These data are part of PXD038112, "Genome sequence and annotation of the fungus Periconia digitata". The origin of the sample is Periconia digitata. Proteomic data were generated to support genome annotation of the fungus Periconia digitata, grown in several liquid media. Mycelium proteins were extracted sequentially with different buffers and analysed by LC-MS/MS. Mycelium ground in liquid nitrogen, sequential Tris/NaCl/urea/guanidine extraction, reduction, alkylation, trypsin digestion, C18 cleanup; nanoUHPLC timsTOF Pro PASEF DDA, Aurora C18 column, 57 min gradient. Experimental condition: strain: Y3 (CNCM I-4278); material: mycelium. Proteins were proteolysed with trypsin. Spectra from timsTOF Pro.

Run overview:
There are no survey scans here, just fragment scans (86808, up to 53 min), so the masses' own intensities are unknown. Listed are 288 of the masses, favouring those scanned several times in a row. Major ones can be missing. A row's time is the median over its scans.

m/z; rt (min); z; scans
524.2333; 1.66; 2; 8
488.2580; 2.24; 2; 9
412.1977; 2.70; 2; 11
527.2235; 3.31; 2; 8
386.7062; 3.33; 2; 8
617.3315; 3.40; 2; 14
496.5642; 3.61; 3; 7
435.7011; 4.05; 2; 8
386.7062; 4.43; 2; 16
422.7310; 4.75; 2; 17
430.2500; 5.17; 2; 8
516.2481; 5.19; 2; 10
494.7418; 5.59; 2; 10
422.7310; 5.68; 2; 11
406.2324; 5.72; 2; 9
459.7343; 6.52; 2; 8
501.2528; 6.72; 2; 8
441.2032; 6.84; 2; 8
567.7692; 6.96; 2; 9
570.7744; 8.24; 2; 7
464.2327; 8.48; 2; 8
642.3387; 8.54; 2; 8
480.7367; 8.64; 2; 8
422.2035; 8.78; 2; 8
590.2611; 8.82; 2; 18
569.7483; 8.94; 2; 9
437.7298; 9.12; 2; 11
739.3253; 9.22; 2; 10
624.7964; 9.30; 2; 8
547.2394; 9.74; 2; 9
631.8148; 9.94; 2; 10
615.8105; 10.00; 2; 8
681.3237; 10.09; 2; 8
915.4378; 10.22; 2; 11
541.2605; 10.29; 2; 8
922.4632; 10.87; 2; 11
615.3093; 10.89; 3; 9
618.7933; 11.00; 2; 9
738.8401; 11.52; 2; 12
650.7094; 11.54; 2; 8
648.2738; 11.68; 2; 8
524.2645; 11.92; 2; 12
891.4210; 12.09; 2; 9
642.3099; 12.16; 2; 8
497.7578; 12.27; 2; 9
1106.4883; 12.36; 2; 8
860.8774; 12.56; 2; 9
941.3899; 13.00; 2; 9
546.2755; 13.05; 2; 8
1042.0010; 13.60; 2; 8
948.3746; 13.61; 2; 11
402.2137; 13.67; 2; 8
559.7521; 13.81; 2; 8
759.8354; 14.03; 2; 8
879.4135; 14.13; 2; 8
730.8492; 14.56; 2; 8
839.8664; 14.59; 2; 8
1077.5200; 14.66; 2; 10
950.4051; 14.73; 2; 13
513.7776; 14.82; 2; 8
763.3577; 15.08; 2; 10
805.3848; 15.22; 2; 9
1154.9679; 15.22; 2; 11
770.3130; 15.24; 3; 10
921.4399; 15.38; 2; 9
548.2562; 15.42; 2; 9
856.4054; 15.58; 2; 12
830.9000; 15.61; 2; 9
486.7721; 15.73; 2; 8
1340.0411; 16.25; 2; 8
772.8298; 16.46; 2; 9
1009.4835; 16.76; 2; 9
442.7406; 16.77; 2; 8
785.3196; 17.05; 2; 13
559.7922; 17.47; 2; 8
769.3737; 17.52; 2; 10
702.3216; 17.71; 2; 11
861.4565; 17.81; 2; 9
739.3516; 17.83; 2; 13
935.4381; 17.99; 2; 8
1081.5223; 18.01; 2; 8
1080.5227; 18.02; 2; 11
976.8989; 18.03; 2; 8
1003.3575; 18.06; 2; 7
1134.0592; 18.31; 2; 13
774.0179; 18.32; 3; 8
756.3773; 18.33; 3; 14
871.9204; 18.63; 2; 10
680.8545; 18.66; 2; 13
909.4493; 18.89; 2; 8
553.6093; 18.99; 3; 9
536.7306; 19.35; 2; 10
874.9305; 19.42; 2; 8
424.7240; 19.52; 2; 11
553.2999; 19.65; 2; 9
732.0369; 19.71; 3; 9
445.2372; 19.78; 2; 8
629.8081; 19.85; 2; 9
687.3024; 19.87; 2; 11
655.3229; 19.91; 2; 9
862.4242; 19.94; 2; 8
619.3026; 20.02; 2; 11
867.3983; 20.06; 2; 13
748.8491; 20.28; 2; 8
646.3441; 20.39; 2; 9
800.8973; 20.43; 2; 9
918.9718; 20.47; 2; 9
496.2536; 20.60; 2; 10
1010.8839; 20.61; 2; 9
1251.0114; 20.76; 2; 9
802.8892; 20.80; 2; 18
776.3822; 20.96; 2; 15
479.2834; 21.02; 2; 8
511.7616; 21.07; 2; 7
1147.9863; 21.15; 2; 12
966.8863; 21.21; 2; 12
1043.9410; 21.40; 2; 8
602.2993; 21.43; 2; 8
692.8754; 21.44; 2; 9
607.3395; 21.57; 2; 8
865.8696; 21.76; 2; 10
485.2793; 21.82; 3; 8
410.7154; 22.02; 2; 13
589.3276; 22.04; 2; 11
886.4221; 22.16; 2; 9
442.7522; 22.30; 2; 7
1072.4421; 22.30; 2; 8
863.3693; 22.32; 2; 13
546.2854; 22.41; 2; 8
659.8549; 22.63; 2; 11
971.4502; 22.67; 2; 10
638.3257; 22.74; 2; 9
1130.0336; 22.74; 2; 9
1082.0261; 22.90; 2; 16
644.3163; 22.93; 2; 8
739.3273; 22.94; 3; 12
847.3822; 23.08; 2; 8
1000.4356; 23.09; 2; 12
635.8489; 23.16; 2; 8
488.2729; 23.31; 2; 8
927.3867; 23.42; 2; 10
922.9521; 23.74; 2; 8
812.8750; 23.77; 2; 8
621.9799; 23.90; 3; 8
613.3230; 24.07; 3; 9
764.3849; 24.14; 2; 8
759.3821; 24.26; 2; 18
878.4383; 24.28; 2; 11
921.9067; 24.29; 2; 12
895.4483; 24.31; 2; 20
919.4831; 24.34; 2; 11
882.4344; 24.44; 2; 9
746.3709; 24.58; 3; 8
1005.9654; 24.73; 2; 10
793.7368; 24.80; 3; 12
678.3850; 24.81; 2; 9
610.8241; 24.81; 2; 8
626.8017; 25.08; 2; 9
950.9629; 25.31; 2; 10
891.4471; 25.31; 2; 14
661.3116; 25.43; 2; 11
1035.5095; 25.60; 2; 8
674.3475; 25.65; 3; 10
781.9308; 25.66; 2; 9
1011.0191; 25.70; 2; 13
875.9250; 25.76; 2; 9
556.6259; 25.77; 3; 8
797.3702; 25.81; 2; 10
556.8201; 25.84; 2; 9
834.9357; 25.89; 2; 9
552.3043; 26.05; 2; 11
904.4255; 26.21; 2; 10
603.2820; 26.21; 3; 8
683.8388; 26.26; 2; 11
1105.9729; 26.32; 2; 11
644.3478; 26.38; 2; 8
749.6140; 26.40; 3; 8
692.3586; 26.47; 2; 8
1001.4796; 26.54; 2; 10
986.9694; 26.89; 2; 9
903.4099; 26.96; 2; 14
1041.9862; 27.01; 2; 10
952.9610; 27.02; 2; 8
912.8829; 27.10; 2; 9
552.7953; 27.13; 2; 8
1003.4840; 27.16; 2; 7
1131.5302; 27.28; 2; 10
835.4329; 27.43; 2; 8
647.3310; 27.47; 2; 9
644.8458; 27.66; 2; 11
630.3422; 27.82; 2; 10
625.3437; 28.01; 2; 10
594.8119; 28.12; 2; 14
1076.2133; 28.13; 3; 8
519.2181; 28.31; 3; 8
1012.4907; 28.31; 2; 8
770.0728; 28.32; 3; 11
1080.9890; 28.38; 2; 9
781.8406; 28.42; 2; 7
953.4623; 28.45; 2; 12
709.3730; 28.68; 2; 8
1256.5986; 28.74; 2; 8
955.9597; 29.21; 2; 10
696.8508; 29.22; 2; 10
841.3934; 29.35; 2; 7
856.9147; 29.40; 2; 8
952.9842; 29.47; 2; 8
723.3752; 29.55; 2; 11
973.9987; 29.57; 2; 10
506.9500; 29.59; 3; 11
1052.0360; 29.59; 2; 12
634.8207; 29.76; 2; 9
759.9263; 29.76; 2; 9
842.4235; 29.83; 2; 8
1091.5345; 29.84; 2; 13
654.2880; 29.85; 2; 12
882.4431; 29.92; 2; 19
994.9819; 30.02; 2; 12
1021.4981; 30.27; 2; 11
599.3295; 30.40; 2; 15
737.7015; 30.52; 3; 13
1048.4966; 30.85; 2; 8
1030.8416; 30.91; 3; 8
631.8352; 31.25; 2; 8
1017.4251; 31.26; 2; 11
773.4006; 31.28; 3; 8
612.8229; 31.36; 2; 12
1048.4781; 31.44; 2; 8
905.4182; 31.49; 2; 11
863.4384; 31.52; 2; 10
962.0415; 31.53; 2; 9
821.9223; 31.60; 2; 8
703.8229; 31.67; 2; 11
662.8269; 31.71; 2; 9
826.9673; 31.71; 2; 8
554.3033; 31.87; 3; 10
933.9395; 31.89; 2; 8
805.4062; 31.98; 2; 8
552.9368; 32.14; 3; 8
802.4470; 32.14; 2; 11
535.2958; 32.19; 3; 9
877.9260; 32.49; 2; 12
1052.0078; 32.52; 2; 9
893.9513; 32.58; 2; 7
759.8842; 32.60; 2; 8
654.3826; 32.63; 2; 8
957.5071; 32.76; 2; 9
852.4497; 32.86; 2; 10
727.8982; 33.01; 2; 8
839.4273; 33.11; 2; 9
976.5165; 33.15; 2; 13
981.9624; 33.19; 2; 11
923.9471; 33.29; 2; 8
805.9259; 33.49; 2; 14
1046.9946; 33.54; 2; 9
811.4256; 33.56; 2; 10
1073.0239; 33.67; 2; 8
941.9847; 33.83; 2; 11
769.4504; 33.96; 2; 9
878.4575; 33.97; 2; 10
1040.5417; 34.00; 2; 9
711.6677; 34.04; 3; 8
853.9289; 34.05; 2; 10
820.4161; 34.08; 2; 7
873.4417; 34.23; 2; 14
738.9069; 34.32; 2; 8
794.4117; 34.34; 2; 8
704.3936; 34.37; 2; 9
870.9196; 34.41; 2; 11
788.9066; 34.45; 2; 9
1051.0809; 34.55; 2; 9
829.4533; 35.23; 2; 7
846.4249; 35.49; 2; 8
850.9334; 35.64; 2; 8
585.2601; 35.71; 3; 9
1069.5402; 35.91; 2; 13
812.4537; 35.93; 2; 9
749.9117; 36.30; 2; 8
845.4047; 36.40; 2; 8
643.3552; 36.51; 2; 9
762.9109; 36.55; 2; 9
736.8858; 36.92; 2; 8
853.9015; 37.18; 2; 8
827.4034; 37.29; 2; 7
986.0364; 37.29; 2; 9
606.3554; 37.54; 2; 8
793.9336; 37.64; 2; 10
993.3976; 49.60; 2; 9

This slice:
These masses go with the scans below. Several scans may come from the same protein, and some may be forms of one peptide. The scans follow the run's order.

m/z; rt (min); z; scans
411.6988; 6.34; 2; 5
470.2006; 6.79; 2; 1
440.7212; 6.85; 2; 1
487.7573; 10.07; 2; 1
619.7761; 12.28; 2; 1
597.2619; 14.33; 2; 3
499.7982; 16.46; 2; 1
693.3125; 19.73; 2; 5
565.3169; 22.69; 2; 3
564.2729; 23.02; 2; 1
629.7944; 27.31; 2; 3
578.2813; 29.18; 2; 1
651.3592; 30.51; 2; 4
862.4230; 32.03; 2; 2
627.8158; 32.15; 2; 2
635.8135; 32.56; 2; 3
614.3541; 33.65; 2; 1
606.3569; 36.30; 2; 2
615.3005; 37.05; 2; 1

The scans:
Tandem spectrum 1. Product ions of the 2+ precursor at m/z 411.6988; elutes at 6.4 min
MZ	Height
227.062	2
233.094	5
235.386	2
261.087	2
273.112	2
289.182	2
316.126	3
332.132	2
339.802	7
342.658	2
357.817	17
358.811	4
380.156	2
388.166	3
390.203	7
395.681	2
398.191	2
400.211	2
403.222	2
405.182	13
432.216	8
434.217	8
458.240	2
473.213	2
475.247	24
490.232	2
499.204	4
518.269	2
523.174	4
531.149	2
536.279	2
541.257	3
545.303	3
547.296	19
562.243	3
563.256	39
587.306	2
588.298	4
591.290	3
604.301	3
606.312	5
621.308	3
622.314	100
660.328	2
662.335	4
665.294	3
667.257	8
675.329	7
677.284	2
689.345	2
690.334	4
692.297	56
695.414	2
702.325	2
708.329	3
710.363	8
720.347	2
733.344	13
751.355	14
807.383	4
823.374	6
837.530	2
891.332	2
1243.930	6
Fragment matches:
  289.182 y3 +AAK
  475.247 y5 +GE
  622.314 y6 +F
  751.355 y7 +E
  400.211 y4-H2O
  604.301 y6-H2O
  733.344 y7-H2O
Top hit: AEFGEAAK
How sure: 90%
Also possible: none close
From: Uncharacterized protein (PDIGIT_LOCUS7225, A0A9W4UDG2)

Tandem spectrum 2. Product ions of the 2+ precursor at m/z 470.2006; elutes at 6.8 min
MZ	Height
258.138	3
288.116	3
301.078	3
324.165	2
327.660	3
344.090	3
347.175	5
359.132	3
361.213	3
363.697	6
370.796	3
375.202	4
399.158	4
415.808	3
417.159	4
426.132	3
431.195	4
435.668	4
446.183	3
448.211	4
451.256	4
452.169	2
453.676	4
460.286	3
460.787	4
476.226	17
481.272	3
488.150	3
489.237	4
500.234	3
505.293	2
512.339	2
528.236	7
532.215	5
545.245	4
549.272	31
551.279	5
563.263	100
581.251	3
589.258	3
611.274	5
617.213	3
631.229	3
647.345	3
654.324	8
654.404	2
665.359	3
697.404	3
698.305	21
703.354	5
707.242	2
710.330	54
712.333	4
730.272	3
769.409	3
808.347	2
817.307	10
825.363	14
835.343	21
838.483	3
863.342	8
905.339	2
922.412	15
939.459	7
Fragment matches:
  476.226 y4
  563.263 y5 +S
  710.330 y6 +F
  825.363 y7 +D
  808.347 y7-NH3
  359.132 b3-H2O
  417.159 int(SEAE)
Top hit: NDFSEAEK
How sure: 50%
Also possible: something unlisted [50%]
From: Uncharacterized protein (PDIGIT_LOCUS7225, A0A9W4UDG2), if the peptide is right

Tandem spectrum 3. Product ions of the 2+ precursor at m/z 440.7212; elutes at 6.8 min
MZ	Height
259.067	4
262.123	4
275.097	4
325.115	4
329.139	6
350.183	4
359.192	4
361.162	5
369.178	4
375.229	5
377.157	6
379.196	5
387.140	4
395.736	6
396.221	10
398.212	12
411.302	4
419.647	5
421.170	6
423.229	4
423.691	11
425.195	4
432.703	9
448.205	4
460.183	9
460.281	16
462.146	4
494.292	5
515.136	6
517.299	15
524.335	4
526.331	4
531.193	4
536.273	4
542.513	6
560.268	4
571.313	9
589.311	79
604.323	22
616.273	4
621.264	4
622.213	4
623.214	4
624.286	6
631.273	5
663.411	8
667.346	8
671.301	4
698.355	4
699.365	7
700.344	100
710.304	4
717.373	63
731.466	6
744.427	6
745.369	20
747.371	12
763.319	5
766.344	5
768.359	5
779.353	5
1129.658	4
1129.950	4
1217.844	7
Fragment matches:
  460.281 y4
  589.311 y5 +E
  717.373 y6 +Q
  359.192 y6(2+)
  421.170 b3 +YQE
  571.313 y5-H2O
  699.365 y6-H2O
  700.344 y6-NH3
  350.183 y6-H2O(2+)
Top hit: YQEAIEK
How sure: 70%
Also possible: something unlisted [30%]
From: Uncharacterized protein (PDIGIT_LOCUS7225, A0A9W4UDG2), if the peptide is right

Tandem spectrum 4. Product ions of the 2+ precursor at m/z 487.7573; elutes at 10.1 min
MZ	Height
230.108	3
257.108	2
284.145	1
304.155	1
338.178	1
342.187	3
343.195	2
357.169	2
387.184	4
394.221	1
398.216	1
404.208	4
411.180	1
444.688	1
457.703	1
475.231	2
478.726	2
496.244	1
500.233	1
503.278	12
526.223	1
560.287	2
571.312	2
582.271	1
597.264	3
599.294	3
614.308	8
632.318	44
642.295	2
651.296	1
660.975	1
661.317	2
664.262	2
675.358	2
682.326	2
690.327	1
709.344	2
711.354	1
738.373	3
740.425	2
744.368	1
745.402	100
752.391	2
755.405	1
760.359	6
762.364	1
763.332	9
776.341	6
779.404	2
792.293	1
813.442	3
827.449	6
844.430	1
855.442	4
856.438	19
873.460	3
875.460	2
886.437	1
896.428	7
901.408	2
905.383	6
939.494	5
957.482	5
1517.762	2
Fragment matches:
  404.208 y3 +QEK
  503.278 y4 +V
  632.318 y5 +E
  745.402 y6 +L
  873.460 y7 +Q
  343.195 b3 +TQL
  387.184 y3-NH3
  614.308 y5-H2O
  855.442 y7-H2O
  856.438 y7-NH3
Top hit: TQLEVQEK
How sure: 99%
Also possible: none close
From: Uncharacterized protein (PDIGIT_LOCUS7225, A0A9W4UDG2)

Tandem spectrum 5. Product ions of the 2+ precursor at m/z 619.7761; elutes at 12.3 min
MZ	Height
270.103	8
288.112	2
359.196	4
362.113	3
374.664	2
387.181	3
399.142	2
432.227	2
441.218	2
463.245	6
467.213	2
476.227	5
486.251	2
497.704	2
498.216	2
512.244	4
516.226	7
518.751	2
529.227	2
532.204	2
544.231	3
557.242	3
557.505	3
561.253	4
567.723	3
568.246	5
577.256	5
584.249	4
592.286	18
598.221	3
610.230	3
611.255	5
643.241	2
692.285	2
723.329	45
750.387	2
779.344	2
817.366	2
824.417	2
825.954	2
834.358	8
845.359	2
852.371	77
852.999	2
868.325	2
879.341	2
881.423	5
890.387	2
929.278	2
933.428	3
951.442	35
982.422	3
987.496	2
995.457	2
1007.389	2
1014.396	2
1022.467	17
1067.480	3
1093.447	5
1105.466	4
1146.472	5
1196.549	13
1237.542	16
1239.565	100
Fragment matches:
  463.245 y4
  592.286 y5 +E
  723.329 y6 +M
  852.371 y7 +E
  951.442 y8 +V
  476.227 y8(2+)
  1022.467 y9 +A
  288.112 b3 +DTA
  387.181 b4 +V
  516.226 b5 +E
  834.358 y7-H2O
  933.428 y8-H2O
  467.213 y8-H2O(2+)
  270.103 b3-H2O
  498.216 b5-H2O
  611.255 precursor-NH3(2+)
Top hit: DTAVEMETQSK
How sure: 99%
Also possible: none close
From: Uncharacterized protein (PDIGIT_LOCUS7225, A0A9W4UDG2)

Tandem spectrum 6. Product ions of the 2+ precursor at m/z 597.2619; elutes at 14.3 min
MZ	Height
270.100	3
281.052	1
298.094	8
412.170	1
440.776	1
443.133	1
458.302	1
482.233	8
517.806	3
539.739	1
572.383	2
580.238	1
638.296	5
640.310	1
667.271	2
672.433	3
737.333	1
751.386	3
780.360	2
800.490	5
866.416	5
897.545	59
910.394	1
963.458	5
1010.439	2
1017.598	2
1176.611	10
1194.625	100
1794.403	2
Fragment matches:
  638.296 y4
  751.386 y5 +I
  866.416 y6 +D
  963.458 y7 +P
  482.233 y7(2+)
  539.739 y8(2+) +D
  443.133 b4
Top hit: DDPDIYYHR
How sure: 90%
Also possible: none close
From: Uncharacterized protein (PDIGIT_LOCUS7225, A0A9W4UDG2)
Probably mixed in: C[+57.0215]HPQTLAVLR (2+), giving b2 298.094, y4 458.302, y6 672.433, b6 737.333, y7 800.490, y8 897.545

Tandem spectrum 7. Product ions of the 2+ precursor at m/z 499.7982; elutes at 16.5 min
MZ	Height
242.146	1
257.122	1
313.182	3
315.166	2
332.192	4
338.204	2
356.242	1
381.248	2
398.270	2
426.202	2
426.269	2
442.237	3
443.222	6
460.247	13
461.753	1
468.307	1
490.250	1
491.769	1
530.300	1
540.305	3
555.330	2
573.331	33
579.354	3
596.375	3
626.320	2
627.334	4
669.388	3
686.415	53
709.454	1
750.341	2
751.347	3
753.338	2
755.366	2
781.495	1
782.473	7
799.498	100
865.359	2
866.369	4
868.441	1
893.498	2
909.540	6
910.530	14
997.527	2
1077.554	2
Fragment matches:
  332.192 y3 +QGK
  460.247 y4 +Q
  573.331 y5 +L
  686.415 y6 +L
  799.498 y7 +L
  313.182 b3 +AQL
  426.269 b4 +L
  315.166 y3-NH3
  442.237 y4-H2O
  443.222 y4-NH3
  669.388 y6-NH3
  782.473 y7-NH3
  910.530 y8-NH3
  398.270 a4
  242.146 int(QL)
  257.122 int(QQ)
Top hit: AQLLLQQGK
How sure: 99%
Also possible: none close
From: Uncharacterized protein (PDIGIT_LOCUS7225, A0A9W4UDG2)

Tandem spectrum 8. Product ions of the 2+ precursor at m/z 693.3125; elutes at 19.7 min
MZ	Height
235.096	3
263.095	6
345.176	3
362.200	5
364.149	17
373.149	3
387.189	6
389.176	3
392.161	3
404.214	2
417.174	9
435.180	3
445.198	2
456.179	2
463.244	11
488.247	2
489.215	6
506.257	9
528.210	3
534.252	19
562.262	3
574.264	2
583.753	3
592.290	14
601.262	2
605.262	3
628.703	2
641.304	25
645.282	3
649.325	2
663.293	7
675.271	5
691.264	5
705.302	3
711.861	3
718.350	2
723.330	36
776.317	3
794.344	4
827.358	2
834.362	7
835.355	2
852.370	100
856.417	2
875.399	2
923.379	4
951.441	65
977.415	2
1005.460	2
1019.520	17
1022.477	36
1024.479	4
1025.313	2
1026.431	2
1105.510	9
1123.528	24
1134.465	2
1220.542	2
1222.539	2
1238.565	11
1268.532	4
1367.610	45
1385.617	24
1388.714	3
Compared with scan 5, the neutral mass is about 147.07 Da heavier. Shared peaks include that scan's y4, y5, y6, y7, y8 and y9. Shifted by that mass: that scan's b3 to 435.180 (b4 here), b4 to 534.252 (b5 here), b5 to 663.293 (b6 here).
Fragment matches:
  362.200 y3 +QSK
  463.244 y4 +T
  592.290 y5 +E
  723.330 y6 +M
  852.370 y7 +E
  951.441 y8 +V
  1022.477 y9 +A
  1123.528 y10 +T
  562.262 y10(2+)
  1238.565 y11 +D
  364.149 b3 +FDT
  435.180 b4 +A
  534.252 b5 +V
  663.293 b6 +E
  794.344 b7 +M
  923.379 b8 +E
  345.176 y3-NH3
  834.362 y7-H2O
  835.355 y7-NH3
  1005.460 y9-NH3
  1105.510 y10-H2O
  1220.542 y11-H2O
  417.174 b4-H2O
  645.282 b6-H2O
  776.317 b7-H2O
  1134.465 b10-H2O
  506.257 a5
  1385.617 precursor
Top hit: FDTAVEMETQSK
How sure: 99%
Also possible: none close
From: Uncharacterized protein (PDIGIT_LOCUS7225, A0A9W4UDG2)

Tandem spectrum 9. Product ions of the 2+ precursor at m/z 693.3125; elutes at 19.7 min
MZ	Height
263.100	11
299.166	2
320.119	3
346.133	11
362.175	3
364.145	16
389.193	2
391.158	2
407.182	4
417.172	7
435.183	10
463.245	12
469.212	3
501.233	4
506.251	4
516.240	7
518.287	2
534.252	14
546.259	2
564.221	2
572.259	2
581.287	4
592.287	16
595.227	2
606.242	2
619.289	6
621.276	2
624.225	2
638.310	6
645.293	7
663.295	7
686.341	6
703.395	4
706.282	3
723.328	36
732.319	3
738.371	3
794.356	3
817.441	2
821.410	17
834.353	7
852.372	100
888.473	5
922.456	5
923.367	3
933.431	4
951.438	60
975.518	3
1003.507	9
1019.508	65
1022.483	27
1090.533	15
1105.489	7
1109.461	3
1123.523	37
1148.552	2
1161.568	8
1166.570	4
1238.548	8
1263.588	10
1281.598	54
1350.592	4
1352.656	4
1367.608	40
Same precursor as scan 8 and at about the same time. Recurring here: that scan's y4, y5, y6, y7, y8, y9, y10 and y11.
Fragment matches:
  463.245 y4
  592.287 y5 +E
  723.328 y6 +M
  852.372 y7 +E
  951.438 y8 +V
  1022.483 y9 +A
  1123.523 y10 +T
  1238.548 y11 +D
  263.100 b2 +FD
  364.145 b3 +T
  435.183 b4 +A
  534.252 b5 +V
  663.295 b6 +E
  923.367 b8 +ME
  834.353 y7-H2O
  933.431 y8-H2O
  346.133 b3-H2O
  417.172 b4-H2O
  516.240 b5-H2O
  645.293 b6-H2O
Top hit: FDTAVEMETQSK
How sure: 99%
Also possible: none close
From: Uncharacterized protein (PDIGIT_LOCUS7225, A0A9W4UDG2)

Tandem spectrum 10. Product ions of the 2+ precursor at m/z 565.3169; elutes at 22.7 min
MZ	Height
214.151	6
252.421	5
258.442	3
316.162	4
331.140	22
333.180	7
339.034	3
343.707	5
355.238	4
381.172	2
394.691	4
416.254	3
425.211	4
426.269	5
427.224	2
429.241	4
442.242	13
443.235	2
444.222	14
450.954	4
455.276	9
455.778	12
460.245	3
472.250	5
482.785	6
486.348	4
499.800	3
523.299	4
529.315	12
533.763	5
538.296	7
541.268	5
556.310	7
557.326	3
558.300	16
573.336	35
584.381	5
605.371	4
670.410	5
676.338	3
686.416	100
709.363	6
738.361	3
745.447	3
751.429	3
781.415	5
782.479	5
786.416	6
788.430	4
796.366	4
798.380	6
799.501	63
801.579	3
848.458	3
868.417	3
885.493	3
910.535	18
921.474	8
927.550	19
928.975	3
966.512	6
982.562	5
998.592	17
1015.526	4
Against scan 7, the neutral mass is about 131.04 Da heavier. The peaks in common include scan 7's y4, y5, y6 and y7. Shifted by that mass: that scan's b3 to 444.222 (b4 here).
Fragment matches:
  460.245 y4
  573.336 y5 +L
  686.416 y6 +L
  343.707 y6(2+)
  799.501 y7 +L
  927.550 y8 +Q
  998.592 y9 +A
  499.800 y9(2+)
  331.140 b3 +MAQ
  444.222 b4 +L
  782.479 y7-NH3
  910.535 y8-NH3
  455.778 y8-NH3(2+)
  781.415 b7-NH3
  966.512 b9-NH3
  556.310 precursor-H2O(2+)
  426.269 int(AQLL)
  427.224 int(LQQG)
Top hit: MAQLLLQQGK
How sure: 99%
Also possible: none close
From: Uncharacterized protein (PDIGIT_LOCUS7225, A0A9W4UDG2)

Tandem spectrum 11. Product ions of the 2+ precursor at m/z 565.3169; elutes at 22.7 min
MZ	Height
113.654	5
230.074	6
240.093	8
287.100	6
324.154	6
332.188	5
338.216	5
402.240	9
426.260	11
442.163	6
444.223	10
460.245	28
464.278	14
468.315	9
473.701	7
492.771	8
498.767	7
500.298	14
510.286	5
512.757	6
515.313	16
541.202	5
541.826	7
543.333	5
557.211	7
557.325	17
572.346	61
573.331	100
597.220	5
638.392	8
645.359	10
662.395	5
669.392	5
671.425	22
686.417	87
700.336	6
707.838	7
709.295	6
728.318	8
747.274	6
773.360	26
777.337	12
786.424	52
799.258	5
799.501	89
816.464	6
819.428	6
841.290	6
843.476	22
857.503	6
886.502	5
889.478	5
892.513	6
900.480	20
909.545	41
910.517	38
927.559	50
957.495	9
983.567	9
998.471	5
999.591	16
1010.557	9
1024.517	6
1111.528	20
Same precursor as scan 10 and at about the same time. Shared peaks include scan 10's b4, y4, y5, y6, y7 and y8.
Fragment matches:
  332.188 y3 +QGK
  460.245 y4 +Q
  573.331 y5 +L
  686.417 y6 +L
  799.501 y7 +L
  927.559 y8 +Q
  464.278 y8(2+)
  444.223 b4
  669.392 y6-NH3
  910.517 y8-NH3
  468.315 int(QLLL)
Top hit: MAQLLLQQGK
How sure: 99%
Also possible: none close
From: Uncharacterized protein (PDIGIT_LOCUS7225, A0A9W4UDG2)

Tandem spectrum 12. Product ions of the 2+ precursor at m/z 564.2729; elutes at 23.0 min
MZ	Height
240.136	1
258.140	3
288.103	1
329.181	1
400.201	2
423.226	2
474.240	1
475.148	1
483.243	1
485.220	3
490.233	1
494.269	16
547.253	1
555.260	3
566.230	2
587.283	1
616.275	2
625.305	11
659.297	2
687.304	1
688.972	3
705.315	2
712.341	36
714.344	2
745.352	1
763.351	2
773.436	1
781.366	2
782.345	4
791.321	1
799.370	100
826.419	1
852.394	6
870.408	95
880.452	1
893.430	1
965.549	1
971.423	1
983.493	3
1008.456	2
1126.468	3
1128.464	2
Fragment matches:
  494.269 y4
  625.305 y5 +M
  712.341 y6 +S
  799.370 y7 +S
  870.408 y8 +A
  983.493 y9 +I
  258.140 b3 +GSI
  329.181 b4 +A
  705.315 b8
  781.366 y7-H2O
  782.345 y7-NH3
  852.394 y8-H2O
  483.243 y9-H2O(2+)
  240.136 b3-H2O
  616.275 b7-H2O
  687.304 b8-H2O
Top hit: GSIASSMATFR
How sure: 99%
Also possible: none close
From: Uncharacterized protein (PDIGIT_LOCUS7225, A0A9W4UDG2)

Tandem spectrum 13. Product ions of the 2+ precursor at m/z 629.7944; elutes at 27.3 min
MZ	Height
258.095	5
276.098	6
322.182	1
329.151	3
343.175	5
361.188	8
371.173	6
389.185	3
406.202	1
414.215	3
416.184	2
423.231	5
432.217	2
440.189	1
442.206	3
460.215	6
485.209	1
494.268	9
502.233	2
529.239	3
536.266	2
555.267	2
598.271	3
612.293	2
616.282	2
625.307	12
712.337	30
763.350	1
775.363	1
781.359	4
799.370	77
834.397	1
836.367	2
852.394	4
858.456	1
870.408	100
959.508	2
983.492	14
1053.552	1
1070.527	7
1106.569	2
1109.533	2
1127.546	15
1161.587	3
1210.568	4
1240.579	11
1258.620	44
Relative to scan 12, the neutral mass is about 131.04 Da heavier. Recurring here: that scan's y4, y5, y6, y7, y8 and y9. Shifted by that mass: that scan's b3 to 389.185 (b4 here), b4 to 460.215 (b5 here), b8 to 836.367 (b9 here).
Fragment matches:
  322.182 y2 +FR
  423.231 y3 +T
  494.268 y4 +A
  625.307 y5 +M
  712.337 y6 +S
  799.370 y7 +S
  870.408 y8 +A
  983.492 y9 +I
  1070.527 y10 +S
  1127.546 y11 +G
  276.098 b3 +MGS
  389.185 b4 +I
  460.215 b5 +A
  836.367 b9
  406.202 y3-NH3
  781.359 y7-H2O
  852.394 y8-H2O
  1109.533 y11-H2O
  555.267 y11-H2O(2+)
  371.173 b4-H2O
  442.206 b5-H2O
  529.239 b6-H2O
  616.282 b7-H2O
  361.188 a4
Top hit: MGSIASSMATFR
How sure: 99%
Also possible: none close
From: Uncharacterized protein (PDIGIT_LOCUS7225, A0A9W4UDG2)

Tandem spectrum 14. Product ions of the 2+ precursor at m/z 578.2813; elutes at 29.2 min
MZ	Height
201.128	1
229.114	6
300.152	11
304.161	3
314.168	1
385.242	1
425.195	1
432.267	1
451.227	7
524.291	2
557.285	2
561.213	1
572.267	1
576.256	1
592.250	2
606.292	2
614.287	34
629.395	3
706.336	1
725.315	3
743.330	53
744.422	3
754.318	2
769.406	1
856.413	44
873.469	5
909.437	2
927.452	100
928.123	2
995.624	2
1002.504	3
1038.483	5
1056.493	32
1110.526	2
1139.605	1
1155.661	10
Fragment matches:
  304.161 y2 +ER
  451.227 y3 +F
  614.287 y4 +Y
  743.330 y5 +E
  856.413 y6 +L
  927.452 y7 +A
  1056.493 y8 +E
  229.114 b2 +VE
  300.152 b3 +A
  725.315 y5-H2O
  909.437 y7-H2O
  1038.483 y8-H2O
  314.168 int(EAL)
Top hit: VEALEYFER
How sure: 99%
Also possible: none close
From: Uncharacterized protein (PDIGIT_LOCUS7225, A0A9W4UDG2)

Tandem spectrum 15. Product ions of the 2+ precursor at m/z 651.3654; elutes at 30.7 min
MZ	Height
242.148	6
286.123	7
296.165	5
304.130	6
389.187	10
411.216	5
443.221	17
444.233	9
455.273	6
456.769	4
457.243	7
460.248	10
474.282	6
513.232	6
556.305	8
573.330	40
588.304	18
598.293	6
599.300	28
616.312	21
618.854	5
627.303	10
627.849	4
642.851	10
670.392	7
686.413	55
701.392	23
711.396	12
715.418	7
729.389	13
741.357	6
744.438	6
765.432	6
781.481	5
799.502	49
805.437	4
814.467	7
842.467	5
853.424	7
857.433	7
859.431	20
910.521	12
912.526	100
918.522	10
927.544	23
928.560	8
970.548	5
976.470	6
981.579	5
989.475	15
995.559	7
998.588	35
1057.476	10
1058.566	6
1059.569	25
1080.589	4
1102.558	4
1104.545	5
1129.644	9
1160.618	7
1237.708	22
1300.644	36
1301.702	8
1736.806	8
Compared with scan 10, this peptide measures about 172.10 Da heavier. Shared peaks include that scan's y4, y5, y6, y7, y8 and y9. Moved by the same mass: scan 10's b4 to 616.312 (b6 here).
Fragment matches:
  460.248 y4
  573.330 y5 +L
  686.413 y6 +L
  799.502 y7 +L
  927.544 y8 +Q
  998.588 y9 +A
  1129.644 y10 +M
  304.130 b3 +ATM
  616.312 b6 +AQL
  729.389 b7 +L
  842.467 b8 +L
  970.548 b9 +Q
  443.221 y4-NH3
  556.305 y5-NH3
  910.521 y8-NH3
  981.579 y9-NH3
  286.123 b3-H2O
  598.293 b6-H2O
  711.396 b7-H2O
  1080.589 b10-H2O
  701.392 a7
  642.851 precursor-NH3(2+)
  242.148 int(QL)
Top hit: ATMAQLLLQQGK
How sure: 99%
Also possible: none close
From: Uncharacterized protein (PDIGIT_LOCUS7225, A0A9W4UDG2)

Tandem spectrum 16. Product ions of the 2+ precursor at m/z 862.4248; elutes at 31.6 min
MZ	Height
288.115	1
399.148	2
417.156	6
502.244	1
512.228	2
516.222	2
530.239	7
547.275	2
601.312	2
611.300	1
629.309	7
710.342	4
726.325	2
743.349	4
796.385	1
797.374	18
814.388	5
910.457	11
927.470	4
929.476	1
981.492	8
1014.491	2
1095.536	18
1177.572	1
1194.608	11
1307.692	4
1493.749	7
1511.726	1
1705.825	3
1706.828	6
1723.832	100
Fragment matches:
  547.275 y5
  710.342 y6 +Y
  797.374 y7 +S
  910.457 y8 +L
  981.492 y9 +A
  1095.536 y10 +N
  1194.608 y11 +V
  1307.692 y12 +I
  1493.749 y14 +GE
  288.115 b3 +TEG
  417.156 b4 +E
  530.239 b5 +I
  629.309 b6 +V
  743.349 b7 +N
  814.388 b8 +A
  927.470 b9 +L
  1014.491 b10 +S
  1177.572 b11 +Y
  399.148 b4-H2O
  512.228 b5-H2O
  611.300 b6-H2O
  726.325 b7-NH3
  796.385 b8-H2O
  502.244 a5
  601.312 a6
  1723.832 precursor
Top hit: TEGEIVNALSYAEATR
How sure: 99%
Also possible: none close
From: Uncharacterized protein (PDIGIT_LOCUS7225, A0A9W4UDG2)

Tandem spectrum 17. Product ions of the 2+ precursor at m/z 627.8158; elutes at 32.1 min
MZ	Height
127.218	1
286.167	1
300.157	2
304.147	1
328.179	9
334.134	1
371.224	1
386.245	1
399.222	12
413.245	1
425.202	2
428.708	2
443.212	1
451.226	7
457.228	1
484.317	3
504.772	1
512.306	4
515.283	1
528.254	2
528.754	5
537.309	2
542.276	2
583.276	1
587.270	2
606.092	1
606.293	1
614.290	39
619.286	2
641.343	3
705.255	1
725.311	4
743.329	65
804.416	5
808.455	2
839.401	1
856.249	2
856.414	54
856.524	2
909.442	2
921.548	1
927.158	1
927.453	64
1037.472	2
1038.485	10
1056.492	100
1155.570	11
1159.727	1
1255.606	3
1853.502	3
Relative to scan 14, this peptide measures about 99.07 Da heavier. Shared peaks include scan 14's y3, y4, y5, y6, y7 and y8. Shifted by that mass: scan 14's b2 to 328.179 (b3 here), b3 to 399.222 (b4 here).
Fragment matches:
  451.226 y3 +FER
  614.290 y4 +Y
  743.329 y5 +E
  856.414 y6 +L
  428.708 y6(2+)
  927.453 y7 +A
  1056.492 y8 +E
  528.754 y8(2+)
  1155.570 y9 +V
  328.179 b3 +VVE
  399.222 b4 +A
  512.306 b5 +L
  641.343 b6 +E
  804.416 b7 +Y
  725.311 y5-H2O
  839.401 y6-NH3
  909.442 y7-H2O
  1038.485 y8-H2O
  371.224 a4
  443.212 int(EALE)
Top hit: VVEALEYFER
How sure: 99%
Also possible: none close
From: Uncharacterized protein (PDIGIT_LOCUS7225, A0A9W4UDG2)

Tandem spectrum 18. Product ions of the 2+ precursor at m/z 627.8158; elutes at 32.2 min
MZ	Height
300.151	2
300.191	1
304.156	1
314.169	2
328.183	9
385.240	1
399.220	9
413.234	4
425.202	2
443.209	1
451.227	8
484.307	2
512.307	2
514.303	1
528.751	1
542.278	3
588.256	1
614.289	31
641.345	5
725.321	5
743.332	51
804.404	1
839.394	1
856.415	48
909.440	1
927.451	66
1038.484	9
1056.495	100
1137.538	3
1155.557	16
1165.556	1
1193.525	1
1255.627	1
Same precursor as scan 17 and at about the same time. The peaks in common include that scan's y3, y4, y5, y6, y7, y8, y8(2+) and y9.
Fragment matches:
  304.156 y2 +ER
  451.227 y3 +F
  614.289 y4 +Y
  743.332 y5 +E
  856.415 y6 +L
  927.451 y7 +A
  1056.495 y8 +E
  528.751 y8(2+)
  1155.557 y9 +V
  328.183 b3 +VVE
  399.220 b4 +A
  512.307 b5 +L
  641.345 b6 +E
  804.404 b7 +Y
  725.321 y5-H2O
  839.394 y6-NH3
  909.440 y7-H2O
  1038.484 y8-H2O
  1137.538 y9-H2O
  300.191 a3
  484.307 a5
  300.151 int(VEA)
  314.169 int(EAL)
  413.234 int(VEAL)
  443.209 int(EALE)
Top hit: VVEALEYFER
How sure: 99%
Also possible: none close
From: Uncharacterized protein (PDIGIT_LOCUS7225, A0A9W4UDG2)

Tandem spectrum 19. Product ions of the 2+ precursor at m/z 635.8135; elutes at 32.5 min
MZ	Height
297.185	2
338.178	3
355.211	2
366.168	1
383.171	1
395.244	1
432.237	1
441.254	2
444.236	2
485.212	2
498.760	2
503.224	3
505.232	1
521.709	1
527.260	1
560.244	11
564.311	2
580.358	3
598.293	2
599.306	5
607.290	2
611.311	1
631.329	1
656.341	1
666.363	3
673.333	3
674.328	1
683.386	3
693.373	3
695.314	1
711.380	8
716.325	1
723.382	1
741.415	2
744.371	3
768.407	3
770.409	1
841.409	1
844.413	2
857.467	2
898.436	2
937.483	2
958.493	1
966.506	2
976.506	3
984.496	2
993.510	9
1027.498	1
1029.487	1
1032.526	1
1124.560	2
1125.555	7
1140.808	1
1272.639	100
Fragment matches:
  503.224 y5
  560.244 y6 +G
  673.333 y7 +L
  744.371 y8 +A
  841.409 y9 +P
  898.436 y10 +G
  1029.487 y11 +M
  527.260 b6
  598.293 b7 +A
  711.380 b8 +L
  768.407 b9 +G
  993.510 b12 +PAG
  1124.560 b13 +M
  693.373 b8-H2O
  683.386 a8
Top hit: LGAMGPALGPAGMQ
How sure: 99%
Also possible: none close
From: Uncharacterized protein (PDIGIT_LOCUS7225, A0A9W4UDG2)

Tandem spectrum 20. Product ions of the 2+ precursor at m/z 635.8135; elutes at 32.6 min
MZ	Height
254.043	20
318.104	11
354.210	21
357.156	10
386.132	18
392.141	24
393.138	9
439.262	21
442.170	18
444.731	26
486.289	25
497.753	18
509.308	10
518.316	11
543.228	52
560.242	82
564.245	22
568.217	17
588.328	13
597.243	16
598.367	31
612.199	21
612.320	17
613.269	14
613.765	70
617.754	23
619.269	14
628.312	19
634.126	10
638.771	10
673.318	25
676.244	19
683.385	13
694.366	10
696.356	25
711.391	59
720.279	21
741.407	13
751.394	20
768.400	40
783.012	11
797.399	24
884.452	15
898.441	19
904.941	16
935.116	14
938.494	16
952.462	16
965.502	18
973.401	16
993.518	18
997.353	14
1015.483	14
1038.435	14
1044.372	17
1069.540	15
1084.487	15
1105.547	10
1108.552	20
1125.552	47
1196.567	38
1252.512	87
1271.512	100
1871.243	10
The same precursor as scan 19 and at about the same time. Recurring here: that scan's b8, b9, b12, y6 and y10.
Fragment matches:
  560.242 y6
  898.441 y10
  711.391 b8
  768.400 b9 +G
  993.518 b12 +PAG
  543.228 y6-NH3
  683.385 a8
Top hit: LGAMGPALGPAGMQ
How sure: 90%
Also possible: none close
From: Uncharacterized protein (PDIGIT_LOCUS7225, A0A9W4UDG2)

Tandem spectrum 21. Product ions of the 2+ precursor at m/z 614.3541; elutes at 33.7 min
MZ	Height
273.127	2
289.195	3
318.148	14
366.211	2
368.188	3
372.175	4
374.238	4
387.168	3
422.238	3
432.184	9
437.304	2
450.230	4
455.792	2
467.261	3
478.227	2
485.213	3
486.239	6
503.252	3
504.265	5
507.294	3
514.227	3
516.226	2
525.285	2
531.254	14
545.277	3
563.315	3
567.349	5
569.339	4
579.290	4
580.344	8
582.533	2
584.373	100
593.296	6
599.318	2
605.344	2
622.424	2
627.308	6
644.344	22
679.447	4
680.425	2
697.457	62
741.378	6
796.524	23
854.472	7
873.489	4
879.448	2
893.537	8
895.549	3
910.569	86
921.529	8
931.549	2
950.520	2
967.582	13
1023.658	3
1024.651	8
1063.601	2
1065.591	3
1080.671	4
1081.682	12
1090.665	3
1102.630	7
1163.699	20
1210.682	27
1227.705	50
Fragment matches:
  374.238 y3 +INK
  584.373 y5 +PL
  697.457 y6 +L
  796.524 y7 +V
  910.569 y8 +N
  455.792 y8(2+)
  1023.658 y9 +I
  1080.671 y10 +G
  318.148 b3 +M[+15.9949]GI
  432.184 b4 +N
  531.254 b5 +V
  644.344 b6 +L
  741.378 b7 +P
  854.472 b8 +L
  967.582 b9 +I
  567.349 y5-NH3
  680.425 y6-NH3
  893.537 y8-NH3
  368.188 b4-CH4SO
  467.261 b5-CH4SO
  514.227 b5-NH3
  580.344 b6-CH4SO
  627.308 b6-NH3
  950.520 b9-NH3
  1063.601 b10-H2O
  605.344 precursor-H2O(2+)
  1227.705 precursor
Top hit: M[+15.9949]GINVLPLINK
How sure: 99%
Also possible: none close
From: Uncharacterized protein (PDIGIT_LOCUS7225, A0A9W4UDG2)

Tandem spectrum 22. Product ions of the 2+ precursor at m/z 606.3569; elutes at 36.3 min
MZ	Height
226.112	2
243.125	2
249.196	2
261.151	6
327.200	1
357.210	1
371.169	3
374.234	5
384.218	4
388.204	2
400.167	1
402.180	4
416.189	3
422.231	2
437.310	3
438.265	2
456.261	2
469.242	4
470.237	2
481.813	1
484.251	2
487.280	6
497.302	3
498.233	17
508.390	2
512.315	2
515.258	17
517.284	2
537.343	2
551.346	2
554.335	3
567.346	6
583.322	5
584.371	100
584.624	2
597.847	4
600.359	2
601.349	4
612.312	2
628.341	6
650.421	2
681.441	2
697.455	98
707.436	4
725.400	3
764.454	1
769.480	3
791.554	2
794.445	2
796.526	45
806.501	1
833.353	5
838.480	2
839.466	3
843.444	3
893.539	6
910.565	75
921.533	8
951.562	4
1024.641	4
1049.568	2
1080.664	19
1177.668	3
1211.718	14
Relative to scan 21, the neutral mass is about 15.99 Da lighter. Shared peaks include scan 21's y3, y5, y6, y7, y8 and y10. Moved by the same mass: scan 21's b4 to 416.189, b5 to 515.258, b6 to 628.341, b7 to 725.400, b8 to 838.480.
Fragment matches:
  261.151 y2 +NK
  374.234 y3 +I
  584.371 y5 +PL
  697.455 y6 +L
  796.526 y7 +V
  910.565 y8 +N
  1080.664 y10 +GI
  416.189 b4
  515.258 b5 +V
  628.341 b6 +L
  725.400 b7 +P
  838.480 b8 +L
  951.562 b9 +I
  357.210 y3-NH3
  567.346 y5-NH3
  893.539 y8-NH3
  498.233 b5-NH3
  597.847 precursor-NH3(2+)
  327.200 int(INV)
  384.218 int(GINV)
  437.310 int(LPLI)
  438.265 int(PLIN)
Top hit: MGINVLPLINK
How sure: 99%
Also possible: none close
From: Uncharacterized protein (PDIGIT_LOCUS7225, A0A9W4UDG2)

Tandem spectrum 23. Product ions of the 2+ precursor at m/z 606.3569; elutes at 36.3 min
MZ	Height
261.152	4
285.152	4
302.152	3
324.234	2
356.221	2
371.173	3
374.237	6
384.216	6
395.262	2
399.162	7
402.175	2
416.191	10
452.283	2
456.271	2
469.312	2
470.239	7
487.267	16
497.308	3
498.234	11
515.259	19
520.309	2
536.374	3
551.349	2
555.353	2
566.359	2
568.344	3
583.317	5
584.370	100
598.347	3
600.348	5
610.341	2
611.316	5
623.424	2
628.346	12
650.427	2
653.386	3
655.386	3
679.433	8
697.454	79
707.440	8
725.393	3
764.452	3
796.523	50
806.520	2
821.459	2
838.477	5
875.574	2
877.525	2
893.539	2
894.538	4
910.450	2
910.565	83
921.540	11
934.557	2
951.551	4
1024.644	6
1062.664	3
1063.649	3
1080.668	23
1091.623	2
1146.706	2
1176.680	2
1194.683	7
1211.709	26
The same precursor as scan 22 and at about the same time. Shared peaks include that scan's b9, y2, y3, y5, y6, y7, y8 and y10.
Fragment matches:
  261.152 y2 +NK
  374.237 y3 +I
  584.370 y5 +PL
  697.454 y6 +L
  796.523 y7 +V
  910.565 y8 +N
  1080.668 y10 +GI
  302.152 b3 +MGI
  416.191 b4 +N
  515.259 b5 +V
  628.346 b6 +L
  725.393 b7 +P
  838.477 b8 +L
  951.551 b9 +I
  469.312 y4-H2O
  893.539 y8-NH3
  1063.649 y10-NH3
  399.162 b4-NH3
  498.234 b5-NH3
  610.341 b6-H2O
  611.316 b6-NH3
  821.459 b8-NH3
  487.267 a5
  600.348 a6
  1211.709 precursor
  285.152 int(GIN)
Top hit: MGINVLPLINK
How sure: 99%
Also possible: none close
From: Uncharacterized protein (PDIGIT_LOCUS7225, A0A9W4UDG2)

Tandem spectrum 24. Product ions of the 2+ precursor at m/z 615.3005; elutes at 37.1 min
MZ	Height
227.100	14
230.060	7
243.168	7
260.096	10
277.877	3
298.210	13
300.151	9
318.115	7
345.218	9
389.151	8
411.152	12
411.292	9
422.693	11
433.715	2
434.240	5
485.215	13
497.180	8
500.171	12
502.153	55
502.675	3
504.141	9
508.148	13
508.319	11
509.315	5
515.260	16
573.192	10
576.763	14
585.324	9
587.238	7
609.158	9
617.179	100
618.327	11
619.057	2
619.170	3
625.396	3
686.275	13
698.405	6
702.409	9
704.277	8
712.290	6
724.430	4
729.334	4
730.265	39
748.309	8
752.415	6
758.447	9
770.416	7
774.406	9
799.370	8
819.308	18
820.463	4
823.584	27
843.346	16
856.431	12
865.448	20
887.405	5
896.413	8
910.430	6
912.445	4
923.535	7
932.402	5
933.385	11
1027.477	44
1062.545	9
Fragment matches:
  704.277 y6
  819.308 y7 +D
  932.402 y8 +I
  298.210 b3 +ALI
  411.292 b4 +I
  752.415 b7 +DPE
  912.445 b8 +C[+57.0215]
  1027.477 b9 +D
  300.151 y3-H2O
  686.275 y6-H2O
  508.319 b5-H2O
Top hit: ALIIDPEC[+57.0215]DIA
How sure: 99%
Also possible: none close
From: Uncharacterized protein (PDIGIT_LOCUS7225, A0A9W4UDG2)

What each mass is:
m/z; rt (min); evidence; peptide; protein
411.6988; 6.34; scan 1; AEFGEAAK; Uncharacterized protein (A0A9W4UDG2)
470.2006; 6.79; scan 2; NDFSEAEK (uncertain); Uncharacterized protein (A0A9W4UDG2), if the peptide is right
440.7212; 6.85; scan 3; YQEAIEK (uncertain); Uncharacterized protein (A0A9W4UDG2), if the peptide is right
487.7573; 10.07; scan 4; TQLEVQEK; Uncharacterized protein (A0A9W4UDG2)
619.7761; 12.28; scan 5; DTAVEMETQSK; Uncharacterized protein (A0A9W4UDG2)
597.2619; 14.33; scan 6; DDPDIYYHR; Uncharacterized protein (A0A9W4UDG2)
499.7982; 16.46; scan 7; AQLLLQQGK; Uncharacterized protein (A0A9W4UDG2)
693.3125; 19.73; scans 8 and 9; FDTAVEMETQSK; Uncharacterized protein (A0A9W4UDG2)
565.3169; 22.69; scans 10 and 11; MAQLLLQQGK; Uncharacterized protein (A0A9W4UDG2)
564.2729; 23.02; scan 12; GSIASSMATFR; Uncharacterized protein (A0A9W4UDG2)
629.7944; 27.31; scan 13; MGSIASSMATFR; Uncharacterized protein (A0A9W4UDG2)
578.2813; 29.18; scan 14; VEALEYFER; Uncharacterized protein (A0A9W4UDG2)
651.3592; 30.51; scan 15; ATMAQLLLQQGK; Uncharacterized protein (A0A9W4UDG2)
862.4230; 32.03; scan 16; TEGEIVNALSYAEATR; Uncharacterized protein (A0A9W4UDG2)
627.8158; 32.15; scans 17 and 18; VVEALEYFER; Uncharacterized protein (A0A9W4UDG2)
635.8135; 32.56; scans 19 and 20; LGAMGPALGPAGMQ; Uncharacterized protein (A0A9W4UDG2)
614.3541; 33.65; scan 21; M[+15.9949]GINVLPLINK; Uncharacterized protein (A0A9W4UDG2)
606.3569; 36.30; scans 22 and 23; MGINVLPLINK; Uncharacterized protein (A0A9W4UDG2)
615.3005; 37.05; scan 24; ALIIDPEC[+57.0215]DIA; Uncharacterized protein (A0A9W4UDG2)

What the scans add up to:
- Scans 1, 4, 5, 6, 7, 8, 9, 10, 11, 12, 13, 14, 15, 16, 17, 18, 19, 20, 21, 22, 23 and 24: 16 peptides of Uncharacterized protein (PDIGIT_LOCUS7225, A0A9W4UDG2). These scans cover residues 408-416, 424-431, 457-468, 501-512, 514-524, 545-555, 557-578, 585-608 and 616-629 of its 629 residues. Scans 2 and 3 may belong here too.